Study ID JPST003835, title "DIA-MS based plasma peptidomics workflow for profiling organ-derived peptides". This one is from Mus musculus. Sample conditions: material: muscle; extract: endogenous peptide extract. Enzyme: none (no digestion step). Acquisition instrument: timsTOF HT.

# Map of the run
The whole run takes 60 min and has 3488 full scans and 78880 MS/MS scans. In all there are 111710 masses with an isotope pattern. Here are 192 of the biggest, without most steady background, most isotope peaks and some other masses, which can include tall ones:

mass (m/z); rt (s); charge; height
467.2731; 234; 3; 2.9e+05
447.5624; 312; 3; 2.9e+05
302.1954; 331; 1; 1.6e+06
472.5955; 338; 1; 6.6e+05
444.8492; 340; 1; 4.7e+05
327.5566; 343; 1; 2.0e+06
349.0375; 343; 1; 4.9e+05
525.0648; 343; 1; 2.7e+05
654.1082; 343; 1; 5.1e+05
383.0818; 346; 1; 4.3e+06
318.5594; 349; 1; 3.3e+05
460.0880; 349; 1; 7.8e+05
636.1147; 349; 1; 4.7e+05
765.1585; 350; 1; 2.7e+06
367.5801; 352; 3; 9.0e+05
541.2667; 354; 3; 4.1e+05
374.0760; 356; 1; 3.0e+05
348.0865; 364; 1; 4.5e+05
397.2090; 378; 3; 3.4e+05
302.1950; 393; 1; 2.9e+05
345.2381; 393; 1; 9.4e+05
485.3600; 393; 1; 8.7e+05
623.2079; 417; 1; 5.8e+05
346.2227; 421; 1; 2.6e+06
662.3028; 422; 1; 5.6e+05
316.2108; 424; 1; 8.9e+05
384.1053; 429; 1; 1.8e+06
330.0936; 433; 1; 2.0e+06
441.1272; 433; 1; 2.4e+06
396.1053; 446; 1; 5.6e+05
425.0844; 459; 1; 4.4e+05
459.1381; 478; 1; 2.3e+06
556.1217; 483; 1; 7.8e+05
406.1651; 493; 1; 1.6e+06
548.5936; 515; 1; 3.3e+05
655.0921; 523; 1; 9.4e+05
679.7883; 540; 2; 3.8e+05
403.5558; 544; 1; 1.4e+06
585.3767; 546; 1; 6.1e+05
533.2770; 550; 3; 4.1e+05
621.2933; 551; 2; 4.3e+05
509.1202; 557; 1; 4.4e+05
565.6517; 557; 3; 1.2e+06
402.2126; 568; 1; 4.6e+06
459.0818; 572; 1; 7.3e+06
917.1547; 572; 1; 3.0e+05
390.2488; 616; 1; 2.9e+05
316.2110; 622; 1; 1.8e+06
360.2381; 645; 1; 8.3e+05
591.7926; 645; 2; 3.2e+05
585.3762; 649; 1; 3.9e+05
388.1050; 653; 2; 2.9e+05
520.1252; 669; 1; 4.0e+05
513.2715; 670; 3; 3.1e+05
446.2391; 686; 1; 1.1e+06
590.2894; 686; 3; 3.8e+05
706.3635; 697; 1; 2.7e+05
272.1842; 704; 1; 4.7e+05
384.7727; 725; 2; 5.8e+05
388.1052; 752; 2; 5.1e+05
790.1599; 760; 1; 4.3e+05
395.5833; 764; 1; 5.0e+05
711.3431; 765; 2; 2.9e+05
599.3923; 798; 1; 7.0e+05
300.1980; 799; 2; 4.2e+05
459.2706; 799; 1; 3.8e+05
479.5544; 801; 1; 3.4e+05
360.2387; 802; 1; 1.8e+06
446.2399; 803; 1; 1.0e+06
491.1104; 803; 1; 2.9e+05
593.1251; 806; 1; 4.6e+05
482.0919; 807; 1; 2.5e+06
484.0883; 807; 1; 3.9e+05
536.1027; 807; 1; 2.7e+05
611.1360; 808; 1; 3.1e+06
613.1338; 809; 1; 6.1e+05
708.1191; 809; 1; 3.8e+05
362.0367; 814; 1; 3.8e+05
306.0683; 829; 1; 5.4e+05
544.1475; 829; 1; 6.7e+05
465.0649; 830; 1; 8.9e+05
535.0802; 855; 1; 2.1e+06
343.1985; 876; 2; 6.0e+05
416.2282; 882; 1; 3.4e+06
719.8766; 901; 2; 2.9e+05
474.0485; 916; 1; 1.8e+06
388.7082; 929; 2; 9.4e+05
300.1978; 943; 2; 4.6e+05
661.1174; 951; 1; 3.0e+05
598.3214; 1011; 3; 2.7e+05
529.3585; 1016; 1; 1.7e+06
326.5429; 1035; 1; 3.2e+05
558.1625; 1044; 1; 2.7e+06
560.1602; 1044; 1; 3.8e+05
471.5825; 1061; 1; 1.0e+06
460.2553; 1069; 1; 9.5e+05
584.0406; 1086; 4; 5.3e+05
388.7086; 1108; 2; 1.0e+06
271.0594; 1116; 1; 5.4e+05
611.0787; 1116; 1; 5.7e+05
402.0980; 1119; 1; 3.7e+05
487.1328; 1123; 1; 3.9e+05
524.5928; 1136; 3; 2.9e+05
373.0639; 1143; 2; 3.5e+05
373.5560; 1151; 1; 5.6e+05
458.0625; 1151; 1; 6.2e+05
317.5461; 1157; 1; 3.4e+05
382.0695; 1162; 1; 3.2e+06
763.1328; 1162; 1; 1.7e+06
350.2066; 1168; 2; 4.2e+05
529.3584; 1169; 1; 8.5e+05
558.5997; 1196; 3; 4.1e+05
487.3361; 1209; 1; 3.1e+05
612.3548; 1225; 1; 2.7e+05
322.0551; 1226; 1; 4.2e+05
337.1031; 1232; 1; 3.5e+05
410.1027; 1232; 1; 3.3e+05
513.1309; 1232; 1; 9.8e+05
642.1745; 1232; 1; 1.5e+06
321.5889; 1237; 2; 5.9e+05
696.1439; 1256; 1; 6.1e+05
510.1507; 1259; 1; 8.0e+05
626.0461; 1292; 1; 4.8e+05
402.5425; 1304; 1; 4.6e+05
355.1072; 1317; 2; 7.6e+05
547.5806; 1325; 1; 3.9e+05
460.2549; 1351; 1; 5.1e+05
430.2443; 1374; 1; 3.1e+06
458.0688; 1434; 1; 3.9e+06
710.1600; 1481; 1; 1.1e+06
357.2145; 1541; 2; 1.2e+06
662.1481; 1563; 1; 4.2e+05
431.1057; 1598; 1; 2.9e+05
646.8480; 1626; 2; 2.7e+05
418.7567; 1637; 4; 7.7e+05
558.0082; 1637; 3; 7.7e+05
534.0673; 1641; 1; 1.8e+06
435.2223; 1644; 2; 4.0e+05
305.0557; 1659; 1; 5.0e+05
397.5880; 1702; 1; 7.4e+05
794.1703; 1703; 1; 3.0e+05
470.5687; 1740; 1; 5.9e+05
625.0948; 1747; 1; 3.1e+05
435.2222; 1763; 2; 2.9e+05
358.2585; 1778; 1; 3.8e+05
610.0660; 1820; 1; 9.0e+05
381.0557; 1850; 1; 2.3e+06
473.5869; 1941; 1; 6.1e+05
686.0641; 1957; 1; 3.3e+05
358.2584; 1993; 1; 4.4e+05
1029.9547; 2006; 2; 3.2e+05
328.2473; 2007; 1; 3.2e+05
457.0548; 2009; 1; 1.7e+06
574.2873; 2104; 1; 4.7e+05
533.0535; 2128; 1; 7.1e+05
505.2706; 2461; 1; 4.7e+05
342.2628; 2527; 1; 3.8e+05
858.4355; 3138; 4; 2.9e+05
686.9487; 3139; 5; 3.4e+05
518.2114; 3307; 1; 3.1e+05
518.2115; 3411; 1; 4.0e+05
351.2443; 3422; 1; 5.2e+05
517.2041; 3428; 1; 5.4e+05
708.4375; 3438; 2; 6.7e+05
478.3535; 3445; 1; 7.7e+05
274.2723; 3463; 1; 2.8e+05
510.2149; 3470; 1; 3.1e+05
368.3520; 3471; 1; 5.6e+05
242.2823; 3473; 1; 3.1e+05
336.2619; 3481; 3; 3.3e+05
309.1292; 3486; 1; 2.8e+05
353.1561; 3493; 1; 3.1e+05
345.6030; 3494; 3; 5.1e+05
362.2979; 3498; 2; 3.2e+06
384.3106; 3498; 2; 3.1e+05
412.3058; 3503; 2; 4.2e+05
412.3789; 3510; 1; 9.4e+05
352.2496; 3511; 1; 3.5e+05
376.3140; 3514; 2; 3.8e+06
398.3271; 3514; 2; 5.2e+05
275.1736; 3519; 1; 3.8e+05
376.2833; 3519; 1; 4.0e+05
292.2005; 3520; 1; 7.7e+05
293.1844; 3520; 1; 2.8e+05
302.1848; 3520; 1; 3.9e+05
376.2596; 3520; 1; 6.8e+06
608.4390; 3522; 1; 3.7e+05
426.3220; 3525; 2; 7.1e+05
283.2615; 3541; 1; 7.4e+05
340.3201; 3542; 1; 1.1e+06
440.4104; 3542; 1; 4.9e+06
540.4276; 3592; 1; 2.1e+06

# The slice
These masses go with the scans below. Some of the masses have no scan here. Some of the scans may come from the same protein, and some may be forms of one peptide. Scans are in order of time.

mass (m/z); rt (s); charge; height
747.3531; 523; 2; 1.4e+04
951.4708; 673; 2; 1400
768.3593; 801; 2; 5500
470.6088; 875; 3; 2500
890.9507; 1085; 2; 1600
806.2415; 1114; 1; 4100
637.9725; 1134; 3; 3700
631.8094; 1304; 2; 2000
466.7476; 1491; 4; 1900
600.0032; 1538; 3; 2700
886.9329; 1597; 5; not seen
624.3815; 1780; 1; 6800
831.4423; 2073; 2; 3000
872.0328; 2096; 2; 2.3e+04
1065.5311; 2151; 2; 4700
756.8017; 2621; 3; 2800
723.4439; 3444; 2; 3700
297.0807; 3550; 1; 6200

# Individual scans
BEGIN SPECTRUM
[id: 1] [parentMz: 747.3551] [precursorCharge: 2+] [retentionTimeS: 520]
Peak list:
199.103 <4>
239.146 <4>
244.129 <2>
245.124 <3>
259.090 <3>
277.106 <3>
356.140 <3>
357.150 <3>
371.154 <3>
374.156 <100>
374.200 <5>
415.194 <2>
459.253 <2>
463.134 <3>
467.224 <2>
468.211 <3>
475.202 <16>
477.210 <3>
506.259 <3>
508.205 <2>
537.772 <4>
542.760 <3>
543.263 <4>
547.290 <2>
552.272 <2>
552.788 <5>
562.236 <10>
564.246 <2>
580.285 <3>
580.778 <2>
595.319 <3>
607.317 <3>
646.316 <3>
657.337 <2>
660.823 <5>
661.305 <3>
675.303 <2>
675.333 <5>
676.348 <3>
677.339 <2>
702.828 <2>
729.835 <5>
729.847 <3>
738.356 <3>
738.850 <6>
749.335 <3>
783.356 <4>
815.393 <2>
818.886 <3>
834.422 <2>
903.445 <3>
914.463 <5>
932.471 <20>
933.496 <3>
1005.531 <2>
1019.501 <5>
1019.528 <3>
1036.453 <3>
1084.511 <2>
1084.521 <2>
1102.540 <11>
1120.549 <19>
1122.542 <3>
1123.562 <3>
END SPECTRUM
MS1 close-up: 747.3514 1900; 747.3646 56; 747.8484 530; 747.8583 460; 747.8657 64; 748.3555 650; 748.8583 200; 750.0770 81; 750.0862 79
Peptide call: TGKATSEASVSTPEE (0.99)
Peaks accounted for: y2-H2O at 259.090 | y2 at 277.106 | y3 at 374.156 | b5 at 459.253 | y4 at 475.202 | y5 at 562.236 | y6 at 661.305 | b7 at 675.333 | b9-H2O at 815.393 | b10-H2O at 914.463 | b10 at 932.471 | b11 at 1019.501 | b12-H2O at 1102.540 | b12 at 1120.549

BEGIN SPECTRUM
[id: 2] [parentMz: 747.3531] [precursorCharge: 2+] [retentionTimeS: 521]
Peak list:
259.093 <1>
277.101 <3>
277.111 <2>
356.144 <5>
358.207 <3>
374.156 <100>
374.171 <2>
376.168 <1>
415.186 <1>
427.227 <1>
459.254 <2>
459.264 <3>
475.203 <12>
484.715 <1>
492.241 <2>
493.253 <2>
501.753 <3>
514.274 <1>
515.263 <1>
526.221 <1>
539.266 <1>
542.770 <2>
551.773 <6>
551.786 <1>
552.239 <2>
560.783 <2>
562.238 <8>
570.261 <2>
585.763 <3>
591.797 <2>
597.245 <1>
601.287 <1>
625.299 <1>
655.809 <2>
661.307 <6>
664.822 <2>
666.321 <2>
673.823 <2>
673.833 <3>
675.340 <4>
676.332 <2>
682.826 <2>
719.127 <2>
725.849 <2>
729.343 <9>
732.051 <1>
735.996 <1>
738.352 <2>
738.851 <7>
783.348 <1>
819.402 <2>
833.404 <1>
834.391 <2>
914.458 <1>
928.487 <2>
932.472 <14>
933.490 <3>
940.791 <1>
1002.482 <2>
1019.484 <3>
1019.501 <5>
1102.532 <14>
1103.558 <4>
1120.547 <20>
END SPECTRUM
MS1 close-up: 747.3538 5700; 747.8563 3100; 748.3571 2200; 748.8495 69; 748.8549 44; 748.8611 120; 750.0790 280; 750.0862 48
The same precursor as scan 1 and at about the same time. Shared peaks include scan 1's b10, b11, b12, y2, y3, y4, y5 and y6.
Peptide call: TGKATSEASVSTPEE (0.99)
Peaks accounted for: y2-H2O at 259.093 | y2 at 277.101 | y3-H2O at 356.144 | b4 at 358.207 | y3 at 374.156 | b5 at 459.254 | y4 at 475.203 | b12-H2O++ at 551.773 | b12++ at 560.783 | y5 at 562.238 | y6 at 661.307 | b14-H2O++ at 664.822 | b14++ at 673.823 | b7 at 675.340 | b8-NH3 at 729.343 | precursor-H2O++ at 738.352 | precursor-NH3++ at 738.851 | b9 at 833.404 | b10-H2O at 914.458 | b10 at 932.472 | b11-NH3 at 1002.482 | b11 at 1019.501 | b12-H2O at 1102.532 | b12 at 1120.547

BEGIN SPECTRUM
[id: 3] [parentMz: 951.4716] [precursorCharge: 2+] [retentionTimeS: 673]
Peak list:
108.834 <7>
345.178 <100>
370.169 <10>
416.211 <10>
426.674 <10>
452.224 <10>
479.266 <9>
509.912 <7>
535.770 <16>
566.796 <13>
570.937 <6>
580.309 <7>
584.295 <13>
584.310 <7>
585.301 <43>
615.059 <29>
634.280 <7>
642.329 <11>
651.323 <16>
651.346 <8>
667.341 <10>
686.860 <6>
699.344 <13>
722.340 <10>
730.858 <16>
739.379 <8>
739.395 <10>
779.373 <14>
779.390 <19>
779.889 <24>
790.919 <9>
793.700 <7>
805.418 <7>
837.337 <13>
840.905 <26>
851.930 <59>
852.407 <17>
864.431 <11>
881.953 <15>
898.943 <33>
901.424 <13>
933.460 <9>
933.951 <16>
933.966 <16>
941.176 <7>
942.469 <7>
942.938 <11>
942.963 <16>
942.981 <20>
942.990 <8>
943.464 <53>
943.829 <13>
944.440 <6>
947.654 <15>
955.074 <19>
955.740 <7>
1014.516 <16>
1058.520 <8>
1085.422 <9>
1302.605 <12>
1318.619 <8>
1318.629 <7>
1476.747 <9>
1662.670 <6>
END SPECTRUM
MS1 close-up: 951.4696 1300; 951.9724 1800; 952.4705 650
Peptide call: QAPEPQKPQAQDPAAPAAS (0.90)
Peaks accounted for: y4 at 345.178 | y5 at 416.211 | internal PAAPAA at 479.266 | internal PEPQK at 580.309 | y7 at 584.310 | b6-NH3 at 634.280 | y8 at 699.344 | b7 at 779.390 | y17++ at 851.930 | b18++ at 898.943 | precursor-H2O++ at 942.469 | precursor-NH3++ at 942.963 | b10-NH3 at 1058.520 | b12 at 1318.629 | y15 at 1476.747

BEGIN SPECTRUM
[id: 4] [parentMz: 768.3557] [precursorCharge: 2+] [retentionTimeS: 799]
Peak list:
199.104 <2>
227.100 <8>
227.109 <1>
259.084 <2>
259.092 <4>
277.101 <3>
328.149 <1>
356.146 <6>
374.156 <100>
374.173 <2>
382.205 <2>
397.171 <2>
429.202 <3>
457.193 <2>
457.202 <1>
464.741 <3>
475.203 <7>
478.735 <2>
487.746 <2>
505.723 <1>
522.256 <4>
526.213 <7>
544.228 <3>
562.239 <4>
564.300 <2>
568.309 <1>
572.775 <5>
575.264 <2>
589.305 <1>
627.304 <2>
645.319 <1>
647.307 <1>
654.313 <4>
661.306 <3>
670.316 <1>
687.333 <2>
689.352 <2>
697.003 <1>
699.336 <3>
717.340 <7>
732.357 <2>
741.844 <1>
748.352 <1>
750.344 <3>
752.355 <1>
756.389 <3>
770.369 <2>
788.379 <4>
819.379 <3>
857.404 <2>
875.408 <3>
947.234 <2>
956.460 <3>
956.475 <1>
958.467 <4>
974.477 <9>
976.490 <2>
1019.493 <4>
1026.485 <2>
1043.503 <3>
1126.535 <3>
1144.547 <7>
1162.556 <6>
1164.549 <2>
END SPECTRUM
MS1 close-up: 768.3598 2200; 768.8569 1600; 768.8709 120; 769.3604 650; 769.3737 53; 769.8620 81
Against scan 1, this peptide measures about 42.00 Da heavier. Recurring here: scan 1's y2, y3, y4, y5 and y6. Shifted by that mass: scan 1's b7 to 717.340, b10 to 974.477, b12 to 1162.556.
Peptide call: (+42.01)-TGKATSEASVSTPEE (0.98)
Peaks accounted for: y2-H2O at 259.092 | y2 at 277.101 | internal TPE at 328.149 | y3-H2O at 356.146 | y3 at 374.156 | b4-H2O at 382.205 | b9-H2O++ at 429.202 | y4-H2O at 457.193 | y4 at 475.203 | b10-H2O++ at 478.735 | b10++ at 487.746 | b11-H2O++ at 522.256 | y5-H2O at 544.228 | y5 at 562.239 | b12-H2O++ at 572.775 | y6 at 661.306 | b7-H2O at 699.336 | b7 at 717.340 | b8-H2O at 770.369 | b8 at 788.379 | y8 at 819.379 | b9-H2O at 857.404 | b9 at 875.408 | b10-H2O at 956.475 | b10 at 974.477 | b11-H2O at 1043.503 | b12-H2O at 1144.547 | b12 at 1162.556

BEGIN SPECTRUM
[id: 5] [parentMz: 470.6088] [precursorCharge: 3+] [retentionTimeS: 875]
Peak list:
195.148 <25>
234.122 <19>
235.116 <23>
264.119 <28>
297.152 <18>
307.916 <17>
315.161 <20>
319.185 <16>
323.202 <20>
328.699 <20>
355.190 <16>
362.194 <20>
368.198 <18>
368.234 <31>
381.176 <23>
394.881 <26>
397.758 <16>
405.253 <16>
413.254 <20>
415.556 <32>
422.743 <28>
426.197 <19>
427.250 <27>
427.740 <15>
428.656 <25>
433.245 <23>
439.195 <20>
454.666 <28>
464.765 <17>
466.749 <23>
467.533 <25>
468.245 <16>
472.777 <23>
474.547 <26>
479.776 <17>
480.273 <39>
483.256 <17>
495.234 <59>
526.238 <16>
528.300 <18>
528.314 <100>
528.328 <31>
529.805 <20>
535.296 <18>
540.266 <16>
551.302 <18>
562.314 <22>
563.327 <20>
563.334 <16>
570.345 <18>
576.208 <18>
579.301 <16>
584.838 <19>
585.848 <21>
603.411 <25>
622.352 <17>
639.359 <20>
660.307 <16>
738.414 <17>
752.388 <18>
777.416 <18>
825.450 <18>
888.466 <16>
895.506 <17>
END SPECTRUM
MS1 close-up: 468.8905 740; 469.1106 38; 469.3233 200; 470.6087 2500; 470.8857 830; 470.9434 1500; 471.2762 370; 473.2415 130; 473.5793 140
Peptide call: (+42.01)-AKVAKDLNPGVQK (0.60); VPSAPLRLTLEDV (0.10); something unlisted (0.30)
Another sequence also explains some of the peaks.
Peaks accounted for, taking the likeliest candidate: b6-H2O++ at 319.185 | b3-H2O at 323.202 | y4-H2O at 413.254 | b8-NH3++ at 433.245 | y5 at 528.314 | y10++ at 535.296 | y11++ at 584.838 | y7-NH3 at 738.414

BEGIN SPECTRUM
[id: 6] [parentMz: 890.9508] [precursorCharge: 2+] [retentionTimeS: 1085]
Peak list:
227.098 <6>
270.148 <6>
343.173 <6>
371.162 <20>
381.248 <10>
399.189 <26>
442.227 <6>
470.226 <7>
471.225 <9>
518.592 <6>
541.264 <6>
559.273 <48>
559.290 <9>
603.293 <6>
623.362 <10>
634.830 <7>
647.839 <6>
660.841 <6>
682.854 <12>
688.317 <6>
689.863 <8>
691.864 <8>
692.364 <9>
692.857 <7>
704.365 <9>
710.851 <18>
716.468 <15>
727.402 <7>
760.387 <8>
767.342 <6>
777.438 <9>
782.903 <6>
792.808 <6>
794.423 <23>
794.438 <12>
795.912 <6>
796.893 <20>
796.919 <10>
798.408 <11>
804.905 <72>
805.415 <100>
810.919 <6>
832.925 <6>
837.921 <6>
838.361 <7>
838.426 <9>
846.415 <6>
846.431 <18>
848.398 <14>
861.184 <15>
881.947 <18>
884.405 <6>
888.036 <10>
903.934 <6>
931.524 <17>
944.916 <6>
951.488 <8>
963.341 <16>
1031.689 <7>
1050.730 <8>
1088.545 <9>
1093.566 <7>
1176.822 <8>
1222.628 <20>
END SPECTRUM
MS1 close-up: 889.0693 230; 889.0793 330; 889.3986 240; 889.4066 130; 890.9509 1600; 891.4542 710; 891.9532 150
Peptide call: TAPEPAKVPTTEPSGEVA (0.90)
Peaks accounted for: b3 at 270.148 | b4 at 399.189 | internal PSGEV at 470.226 | y6-H2O at 541.264 | y6 at 559.273 | y13-NH3++ at 634.830 | y14-H2O++ at 682.854 | y7 at 688.317 | y14++ at 691.864 | y14++ isotope at 692.364 | b8 at 794.438 | y16-H2O++ at 795.912 | b16++ at 796.893 | y16++ at 804.905 | b17-NH3++ at 837.921 | b17-NH3++ isotope at 838.426 | b17++ at 846.431 | precursor-H2O++ at 881.947 | b12 at 1222.628

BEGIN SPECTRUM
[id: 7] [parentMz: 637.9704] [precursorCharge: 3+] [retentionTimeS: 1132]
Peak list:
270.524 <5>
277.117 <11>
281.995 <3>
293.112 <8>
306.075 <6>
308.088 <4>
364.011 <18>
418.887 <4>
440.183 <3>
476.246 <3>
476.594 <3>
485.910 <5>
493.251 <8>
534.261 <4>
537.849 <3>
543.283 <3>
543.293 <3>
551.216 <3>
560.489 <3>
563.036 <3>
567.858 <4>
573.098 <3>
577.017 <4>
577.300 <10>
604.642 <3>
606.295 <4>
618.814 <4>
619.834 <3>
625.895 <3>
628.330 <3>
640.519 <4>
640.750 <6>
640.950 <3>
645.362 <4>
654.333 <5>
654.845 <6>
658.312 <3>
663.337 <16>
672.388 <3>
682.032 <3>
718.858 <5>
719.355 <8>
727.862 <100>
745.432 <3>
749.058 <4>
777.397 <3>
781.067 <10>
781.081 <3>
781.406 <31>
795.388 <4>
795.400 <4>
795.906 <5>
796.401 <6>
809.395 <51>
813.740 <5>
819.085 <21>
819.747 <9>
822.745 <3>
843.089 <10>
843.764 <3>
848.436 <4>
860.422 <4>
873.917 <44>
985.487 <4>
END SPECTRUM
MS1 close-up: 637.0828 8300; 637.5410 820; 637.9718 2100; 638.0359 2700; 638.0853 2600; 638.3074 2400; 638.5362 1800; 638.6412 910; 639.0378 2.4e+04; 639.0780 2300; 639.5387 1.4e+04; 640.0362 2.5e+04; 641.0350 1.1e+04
Peptide call: (+42.01)-SGRTVPHAHPATAEYEF (0.99)
Peaks accounted for: y2-H2O at 277.117 | internal EY at 293.112 | y3-H2O at 440.183 | b9++ at 493.251 | b5 at 543.293 | b11++ at 577.300 | b12-H2O++ at 618.814 | b13-H2O++ at 654.333 | b13++ at 663.337 | b14-H2O++ at 718.858 | b14-NH3++ at 719.355 | b14++ at 727.862 | b7 at 777.397 | b15++ at 809.395 | b8 at 848.436 | b16++ at 873.917 | b9 at 985.487

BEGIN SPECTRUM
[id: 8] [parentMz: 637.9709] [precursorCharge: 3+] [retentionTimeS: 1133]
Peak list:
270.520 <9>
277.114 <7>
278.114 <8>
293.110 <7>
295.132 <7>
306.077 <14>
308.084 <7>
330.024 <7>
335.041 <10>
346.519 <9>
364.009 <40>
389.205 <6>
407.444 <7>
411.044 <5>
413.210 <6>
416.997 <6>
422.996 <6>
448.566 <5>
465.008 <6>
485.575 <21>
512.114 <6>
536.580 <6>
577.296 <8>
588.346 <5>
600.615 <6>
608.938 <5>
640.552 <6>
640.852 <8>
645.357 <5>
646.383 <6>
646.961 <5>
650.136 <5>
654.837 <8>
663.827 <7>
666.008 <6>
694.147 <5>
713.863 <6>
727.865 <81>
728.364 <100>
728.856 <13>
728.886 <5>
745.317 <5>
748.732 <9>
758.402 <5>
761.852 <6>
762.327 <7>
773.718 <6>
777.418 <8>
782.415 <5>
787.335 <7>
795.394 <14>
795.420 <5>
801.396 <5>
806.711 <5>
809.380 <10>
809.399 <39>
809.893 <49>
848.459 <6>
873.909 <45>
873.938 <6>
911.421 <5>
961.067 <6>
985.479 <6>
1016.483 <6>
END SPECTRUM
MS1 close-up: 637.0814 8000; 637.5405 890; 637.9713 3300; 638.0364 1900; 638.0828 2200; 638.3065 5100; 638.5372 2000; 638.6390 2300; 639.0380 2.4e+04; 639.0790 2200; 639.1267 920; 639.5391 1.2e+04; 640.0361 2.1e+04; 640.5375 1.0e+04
Same precursor as scan 7 and at about the same time. The peaks in common include scan 7's b9, b11++, b14++, b15++ and b16++.
Peptide call: (+42.01)-SGRTVPHAHPATAEYEF (0.90)
Peaks accounted for: y2-H2O at 277.114 | y2 at 295.132 | b7++ at 389.205 | b11++ at 577.296 | b13-NH3++ at 654.837 | b14++ at 727.865 | b14++ isotope at 728.364 | b15++ at 809.399 | b16++ at 873.909 | b9 at 985.479

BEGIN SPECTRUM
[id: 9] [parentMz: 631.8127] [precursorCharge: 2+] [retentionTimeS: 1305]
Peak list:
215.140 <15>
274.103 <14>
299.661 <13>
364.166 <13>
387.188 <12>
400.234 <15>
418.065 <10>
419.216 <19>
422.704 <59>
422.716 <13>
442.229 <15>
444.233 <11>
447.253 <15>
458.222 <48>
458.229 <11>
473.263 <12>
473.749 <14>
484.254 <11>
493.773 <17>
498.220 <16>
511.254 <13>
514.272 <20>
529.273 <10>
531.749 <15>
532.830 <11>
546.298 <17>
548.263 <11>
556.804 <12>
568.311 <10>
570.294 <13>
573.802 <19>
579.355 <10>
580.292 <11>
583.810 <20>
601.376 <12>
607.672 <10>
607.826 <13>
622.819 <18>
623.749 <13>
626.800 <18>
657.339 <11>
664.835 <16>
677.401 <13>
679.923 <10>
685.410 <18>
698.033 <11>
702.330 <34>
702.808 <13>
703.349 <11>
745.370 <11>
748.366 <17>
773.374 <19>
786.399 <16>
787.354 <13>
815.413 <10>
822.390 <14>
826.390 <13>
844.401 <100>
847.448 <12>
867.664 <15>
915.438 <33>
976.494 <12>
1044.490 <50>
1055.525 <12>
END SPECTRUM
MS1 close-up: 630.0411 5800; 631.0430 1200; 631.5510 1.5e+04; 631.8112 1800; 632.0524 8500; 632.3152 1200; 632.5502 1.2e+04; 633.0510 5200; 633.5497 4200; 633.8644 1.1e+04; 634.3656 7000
Peptide call: (+42.01)-SEKSVEAAAELS (0.99)
Peaks accounted for: b3 at 387.188 | y4 at 419.216 | b8++ at 422.704 | b9++ at 458.222 | b11-H2O++ at 570.294 | b6 at 702.330 | a7 at 745.370 | b7 at 773.374 | b8-H2O at 826.390 | b8 at 844.401 | b9 at 915.438 | b10 at 1044.490

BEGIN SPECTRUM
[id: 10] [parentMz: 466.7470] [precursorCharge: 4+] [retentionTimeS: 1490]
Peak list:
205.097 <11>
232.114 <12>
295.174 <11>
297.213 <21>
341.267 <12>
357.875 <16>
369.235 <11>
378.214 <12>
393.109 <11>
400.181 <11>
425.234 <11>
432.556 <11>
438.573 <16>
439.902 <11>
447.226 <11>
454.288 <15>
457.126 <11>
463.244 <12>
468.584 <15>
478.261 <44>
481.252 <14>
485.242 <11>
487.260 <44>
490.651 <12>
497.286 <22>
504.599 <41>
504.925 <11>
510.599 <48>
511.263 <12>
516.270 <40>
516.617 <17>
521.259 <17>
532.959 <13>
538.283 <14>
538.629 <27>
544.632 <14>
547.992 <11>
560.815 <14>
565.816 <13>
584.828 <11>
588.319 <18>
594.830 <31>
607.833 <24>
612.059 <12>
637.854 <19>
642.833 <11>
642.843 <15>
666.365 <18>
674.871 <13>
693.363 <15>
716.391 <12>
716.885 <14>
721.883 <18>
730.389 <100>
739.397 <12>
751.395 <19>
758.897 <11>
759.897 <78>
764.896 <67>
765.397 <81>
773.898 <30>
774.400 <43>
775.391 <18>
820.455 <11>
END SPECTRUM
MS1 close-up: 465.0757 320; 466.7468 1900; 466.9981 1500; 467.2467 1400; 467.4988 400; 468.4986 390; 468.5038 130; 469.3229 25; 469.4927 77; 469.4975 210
Peptide call: DFAAISAVQKVGLMDIEG (0.70); something unlisted (0.30)
Peaks accounted for: y9++ at 481.252 | b10++ at 516.270 | b11++ at 565.816 | y11++ at 594.830 | b14++ at 716.391 | y14-NH3++ at 721.883 | y14++ at 730.389 | b15-H2O++ at 764.896 | b15-NH3++ at 765.397 | b15++ at 773.898 | b15++ isotope at 774.400 | b8 at 775.391

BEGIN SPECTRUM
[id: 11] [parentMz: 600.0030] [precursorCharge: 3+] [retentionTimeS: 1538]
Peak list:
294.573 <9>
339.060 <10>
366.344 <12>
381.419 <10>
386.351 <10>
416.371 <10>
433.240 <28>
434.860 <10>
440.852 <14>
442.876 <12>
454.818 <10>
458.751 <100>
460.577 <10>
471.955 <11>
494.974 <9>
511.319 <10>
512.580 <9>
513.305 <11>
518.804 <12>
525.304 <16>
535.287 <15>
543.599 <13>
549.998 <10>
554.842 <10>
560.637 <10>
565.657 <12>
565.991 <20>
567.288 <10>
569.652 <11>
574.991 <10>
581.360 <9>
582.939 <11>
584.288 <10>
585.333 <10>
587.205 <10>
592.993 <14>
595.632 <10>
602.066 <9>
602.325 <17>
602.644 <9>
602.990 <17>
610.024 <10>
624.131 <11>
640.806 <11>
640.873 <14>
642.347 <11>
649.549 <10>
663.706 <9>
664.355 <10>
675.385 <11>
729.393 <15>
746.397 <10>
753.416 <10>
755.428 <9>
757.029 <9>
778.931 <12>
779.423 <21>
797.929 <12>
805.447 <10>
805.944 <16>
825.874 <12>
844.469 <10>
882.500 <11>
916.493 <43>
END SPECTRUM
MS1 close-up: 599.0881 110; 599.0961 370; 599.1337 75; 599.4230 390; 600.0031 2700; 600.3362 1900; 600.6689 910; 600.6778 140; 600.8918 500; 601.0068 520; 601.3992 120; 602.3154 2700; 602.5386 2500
Peptide call: (+42.01)-AKVAKDLNPGVQKMSLG (0.90)
Peaks accounted for: b8-NH3++ at 433.240 | y9++ at 458.751 | y5 at 535.287 | y14++ at 729.393 | b14-NH3++ at 753.416 | y15++ at 778.931 | b15++ at 805.447 | b15++ isotope at 805.944 | b8 at 882.500 | y9 at 916.493

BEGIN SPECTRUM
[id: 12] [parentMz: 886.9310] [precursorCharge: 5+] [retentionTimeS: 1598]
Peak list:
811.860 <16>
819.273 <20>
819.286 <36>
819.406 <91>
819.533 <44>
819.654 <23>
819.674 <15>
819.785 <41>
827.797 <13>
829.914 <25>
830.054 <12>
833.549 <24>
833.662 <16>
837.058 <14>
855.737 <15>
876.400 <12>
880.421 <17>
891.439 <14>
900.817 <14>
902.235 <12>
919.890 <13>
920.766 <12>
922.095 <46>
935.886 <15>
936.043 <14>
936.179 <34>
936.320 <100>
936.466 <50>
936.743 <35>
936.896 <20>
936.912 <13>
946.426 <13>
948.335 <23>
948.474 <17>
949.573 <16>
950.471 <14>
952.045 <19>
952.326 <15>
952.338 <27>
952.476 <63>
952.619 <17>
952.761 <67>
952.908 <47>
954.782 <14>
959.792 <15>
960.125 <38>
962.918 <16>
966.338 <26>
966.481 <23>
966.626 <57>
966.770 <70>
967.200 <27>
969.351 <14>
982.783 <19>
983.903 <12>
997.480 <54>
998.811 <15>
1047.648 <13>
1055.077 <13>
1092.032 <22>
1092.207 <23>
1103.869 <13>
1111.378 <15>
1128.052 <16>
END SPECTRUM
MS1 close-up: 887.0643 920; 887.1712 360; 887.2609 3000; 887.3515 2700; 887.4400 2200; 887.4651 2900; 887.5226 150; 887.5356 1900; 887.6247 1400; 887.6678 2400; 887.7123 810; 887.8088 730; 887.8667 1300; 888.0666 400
Peptide call: unassigned

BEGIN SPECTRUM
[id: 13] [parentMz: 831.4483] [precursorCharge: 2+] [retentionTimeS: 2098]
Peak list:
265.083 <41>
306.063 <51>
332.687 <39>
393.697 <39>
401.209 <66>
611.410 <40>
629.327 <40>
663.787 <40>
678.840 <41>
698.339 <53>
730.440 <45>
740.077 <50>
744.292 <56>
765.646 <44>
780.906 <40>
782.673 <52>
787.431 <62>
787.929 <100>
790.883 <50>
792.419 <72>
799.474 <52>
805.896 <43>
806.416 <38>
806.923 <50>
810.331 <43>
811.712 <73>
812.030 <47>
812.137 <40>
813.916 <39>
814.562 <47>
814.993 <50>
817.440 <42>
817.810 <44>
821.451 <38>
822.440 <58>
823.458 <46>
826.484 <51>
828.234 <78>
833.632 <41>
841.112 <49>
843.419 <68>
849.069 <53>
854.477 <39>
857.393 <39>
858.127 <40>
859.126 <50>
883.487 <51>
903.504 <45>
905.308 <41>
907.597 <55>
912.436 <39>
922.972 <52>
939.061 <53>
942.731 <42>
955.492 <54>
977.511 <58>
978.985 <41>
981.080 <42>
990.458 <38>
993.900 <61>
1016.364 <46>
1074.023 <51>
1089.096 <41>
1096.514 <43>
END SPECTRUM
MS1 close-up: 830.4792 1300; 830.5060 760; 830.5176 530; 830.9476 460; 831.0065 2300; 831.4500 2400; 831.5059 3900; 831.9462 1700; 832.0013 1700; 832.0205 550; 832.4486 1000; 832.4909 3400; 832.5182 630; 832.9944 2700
Peptide call: unknown

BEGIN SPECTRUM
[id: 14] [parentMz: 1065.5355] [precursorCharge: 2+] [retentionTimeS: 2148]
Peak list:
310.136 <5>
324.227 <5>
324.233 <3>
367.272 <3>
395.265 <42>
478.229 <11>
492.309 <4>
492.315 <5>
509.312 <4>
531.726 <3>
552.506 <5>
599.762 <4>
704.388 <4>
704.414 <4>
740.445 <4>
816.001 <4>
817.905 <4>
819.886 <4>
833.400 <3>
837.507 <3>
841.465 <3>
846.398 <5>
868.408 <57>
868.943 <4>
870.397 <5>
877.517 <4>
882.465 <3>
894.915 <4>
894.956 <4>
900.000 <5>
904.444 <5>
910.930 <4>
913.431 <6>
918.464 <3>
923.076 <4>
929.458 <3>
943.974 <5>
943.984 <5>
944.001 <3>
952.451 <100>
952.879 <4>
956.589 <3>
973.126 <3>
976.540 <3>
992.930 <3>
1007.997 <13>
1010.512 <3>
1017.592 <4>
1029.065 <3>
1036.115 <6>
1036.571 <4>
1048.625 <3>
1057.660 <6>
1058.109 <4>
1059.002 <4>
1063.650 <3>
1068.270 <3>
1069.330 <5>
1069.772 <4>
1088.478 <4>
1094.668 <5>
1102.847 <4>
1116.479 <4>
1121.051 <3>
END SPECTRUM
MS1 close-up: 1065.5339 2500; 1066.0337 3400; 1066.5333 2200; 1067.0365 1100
Peptide call: LLPAPPDPEEEEEIARVEP (0.90)
Peaks accounted for: b3 at 324.227 | a4 at 367.272 | b4 at 395.265 | internal PAPPD at 478.229 | b5 at 492.315 | b7 at 704.388 | y14++ at 819.886 | y15++ at 868.408 | y16-H2O++ at 894.915 | y17++ at 952.451 | b18++ at 1007.997

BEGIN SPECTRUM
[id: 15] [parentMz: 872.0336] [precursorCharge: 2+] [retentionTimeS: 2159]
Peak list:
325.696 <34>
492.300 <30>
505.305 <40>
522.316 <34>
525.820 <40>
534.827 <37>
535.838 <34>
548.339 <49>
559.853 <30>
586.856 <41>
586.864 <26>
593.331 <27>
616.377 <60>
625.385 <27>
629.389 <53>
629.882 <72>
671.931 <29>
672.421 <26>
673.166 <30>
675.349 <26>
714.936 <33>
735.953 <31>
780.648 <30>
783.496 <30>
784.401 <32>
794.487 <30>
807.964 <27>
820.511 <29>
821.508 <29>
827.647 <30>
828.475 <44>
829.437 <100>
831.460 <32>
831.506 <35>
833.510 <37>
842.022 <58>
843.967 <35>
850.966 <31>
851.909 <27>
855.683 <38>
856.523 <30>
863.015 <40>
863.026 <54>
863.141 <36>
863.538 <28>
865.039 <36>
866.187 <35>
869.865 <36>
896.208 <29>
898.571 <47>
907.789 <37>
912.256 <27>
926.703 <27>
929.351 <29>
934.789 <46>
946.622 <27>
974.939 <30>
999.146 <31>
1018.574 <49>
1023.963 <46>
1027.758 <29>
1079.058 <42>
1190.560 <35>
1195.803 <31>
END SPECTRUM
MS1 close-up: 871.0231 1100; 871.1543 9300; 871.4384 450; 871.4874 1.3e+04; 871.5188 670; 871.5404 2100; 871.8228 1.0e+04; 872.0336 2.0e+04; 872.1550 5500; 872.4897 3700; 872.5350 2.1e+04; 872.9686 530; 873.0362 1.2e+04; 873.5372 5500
Peptide call: unidentified

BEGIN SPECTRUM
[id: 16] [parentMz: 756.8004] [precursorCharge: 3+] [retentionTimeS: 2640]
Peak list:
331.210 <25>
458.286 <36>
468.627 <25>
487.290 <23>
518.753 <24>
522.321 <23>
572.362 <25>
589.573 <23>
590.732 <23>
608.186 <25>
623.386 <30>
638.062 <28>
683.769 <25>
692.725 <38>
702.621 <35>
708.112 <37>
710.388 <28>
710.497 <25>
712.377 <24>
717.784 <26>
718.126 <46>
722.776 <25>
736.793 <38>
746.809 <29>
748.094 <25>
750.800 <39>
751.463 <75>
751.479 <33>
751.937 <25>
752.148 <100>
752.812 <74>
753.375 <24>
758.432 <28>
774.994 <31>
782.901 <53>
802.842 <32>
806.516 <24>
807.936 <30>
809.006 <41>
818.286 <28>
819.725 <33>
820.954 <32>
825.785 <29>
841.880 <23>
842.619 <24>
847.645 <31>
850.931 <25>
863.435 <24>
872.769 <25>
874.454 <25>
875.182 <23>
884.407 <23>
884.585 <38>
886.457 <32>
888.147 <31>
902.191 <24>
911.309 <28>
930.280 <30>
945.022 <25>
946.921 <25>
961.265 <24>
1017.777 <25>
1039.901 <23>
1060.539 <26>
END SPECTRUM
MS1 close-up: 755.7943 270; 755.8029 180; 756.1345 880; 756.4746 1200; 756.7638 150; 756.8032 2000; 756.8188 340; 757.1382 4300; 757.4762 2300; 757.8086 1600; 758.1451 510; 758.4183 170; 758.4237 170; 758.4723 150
Peptide call: no reliable match

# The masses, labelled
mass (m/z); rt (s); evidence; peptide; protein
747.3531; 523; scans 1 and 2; TGKATSEASVSTPEE; Mybph
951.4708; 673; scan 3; QAPEPQKPQAQDPAAPAAS; Mybph
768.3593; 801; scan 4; (+42.01)-TGKATSEASVSTPEE; Mybph
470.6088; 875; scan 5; (+42.01)-AKVAKDLNPGVQK (uncertain); Lmcd1, if the peptide is right
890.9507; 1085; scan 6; TAPEPAKVPTTEPSGEVA; Mybph
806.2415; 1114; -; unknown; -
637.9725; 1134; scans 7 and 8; (+42.01)-SGRTVPHAHPATAEYEF; Hspb2
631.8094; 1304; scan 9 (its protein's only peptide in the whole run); (+42.01)-SEKSVEAAAELS; Ptms (rests on one peptide)
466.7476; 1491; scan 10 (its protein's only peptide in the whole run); DFAAISAVQKVGLMDIEG (uncertain); Kif9, if the peptide is right (rests on one peptide)
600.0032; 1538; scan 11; (+42.01)-AKVAKDLNPGVQKMSLG; Lmcd1
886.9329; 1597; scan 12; unknown; -
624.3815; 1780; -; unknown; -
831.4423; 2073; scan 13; unknown; -
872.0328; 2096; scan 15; unknown; -
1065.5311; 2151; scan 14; LLPAPPDPEEEEEIARVEP; Hspb2
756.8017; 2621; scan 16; unknown; -
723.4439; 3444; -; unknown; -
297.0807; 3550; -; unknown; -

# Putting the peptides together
- Scans 1, 2, 3, 4 and 6: 3 peptides of Myosin-binding protein H (Mybph, P70402). These scans cover residues 2-34 and 43-61 of its 483 residues.
- Scans 7, 8 and 14: 2 peptides of Heat shock protein beta-2 (Hspb2, Q99PR8). These scans cover residues 2-18 and 164-182 of its 182 residues.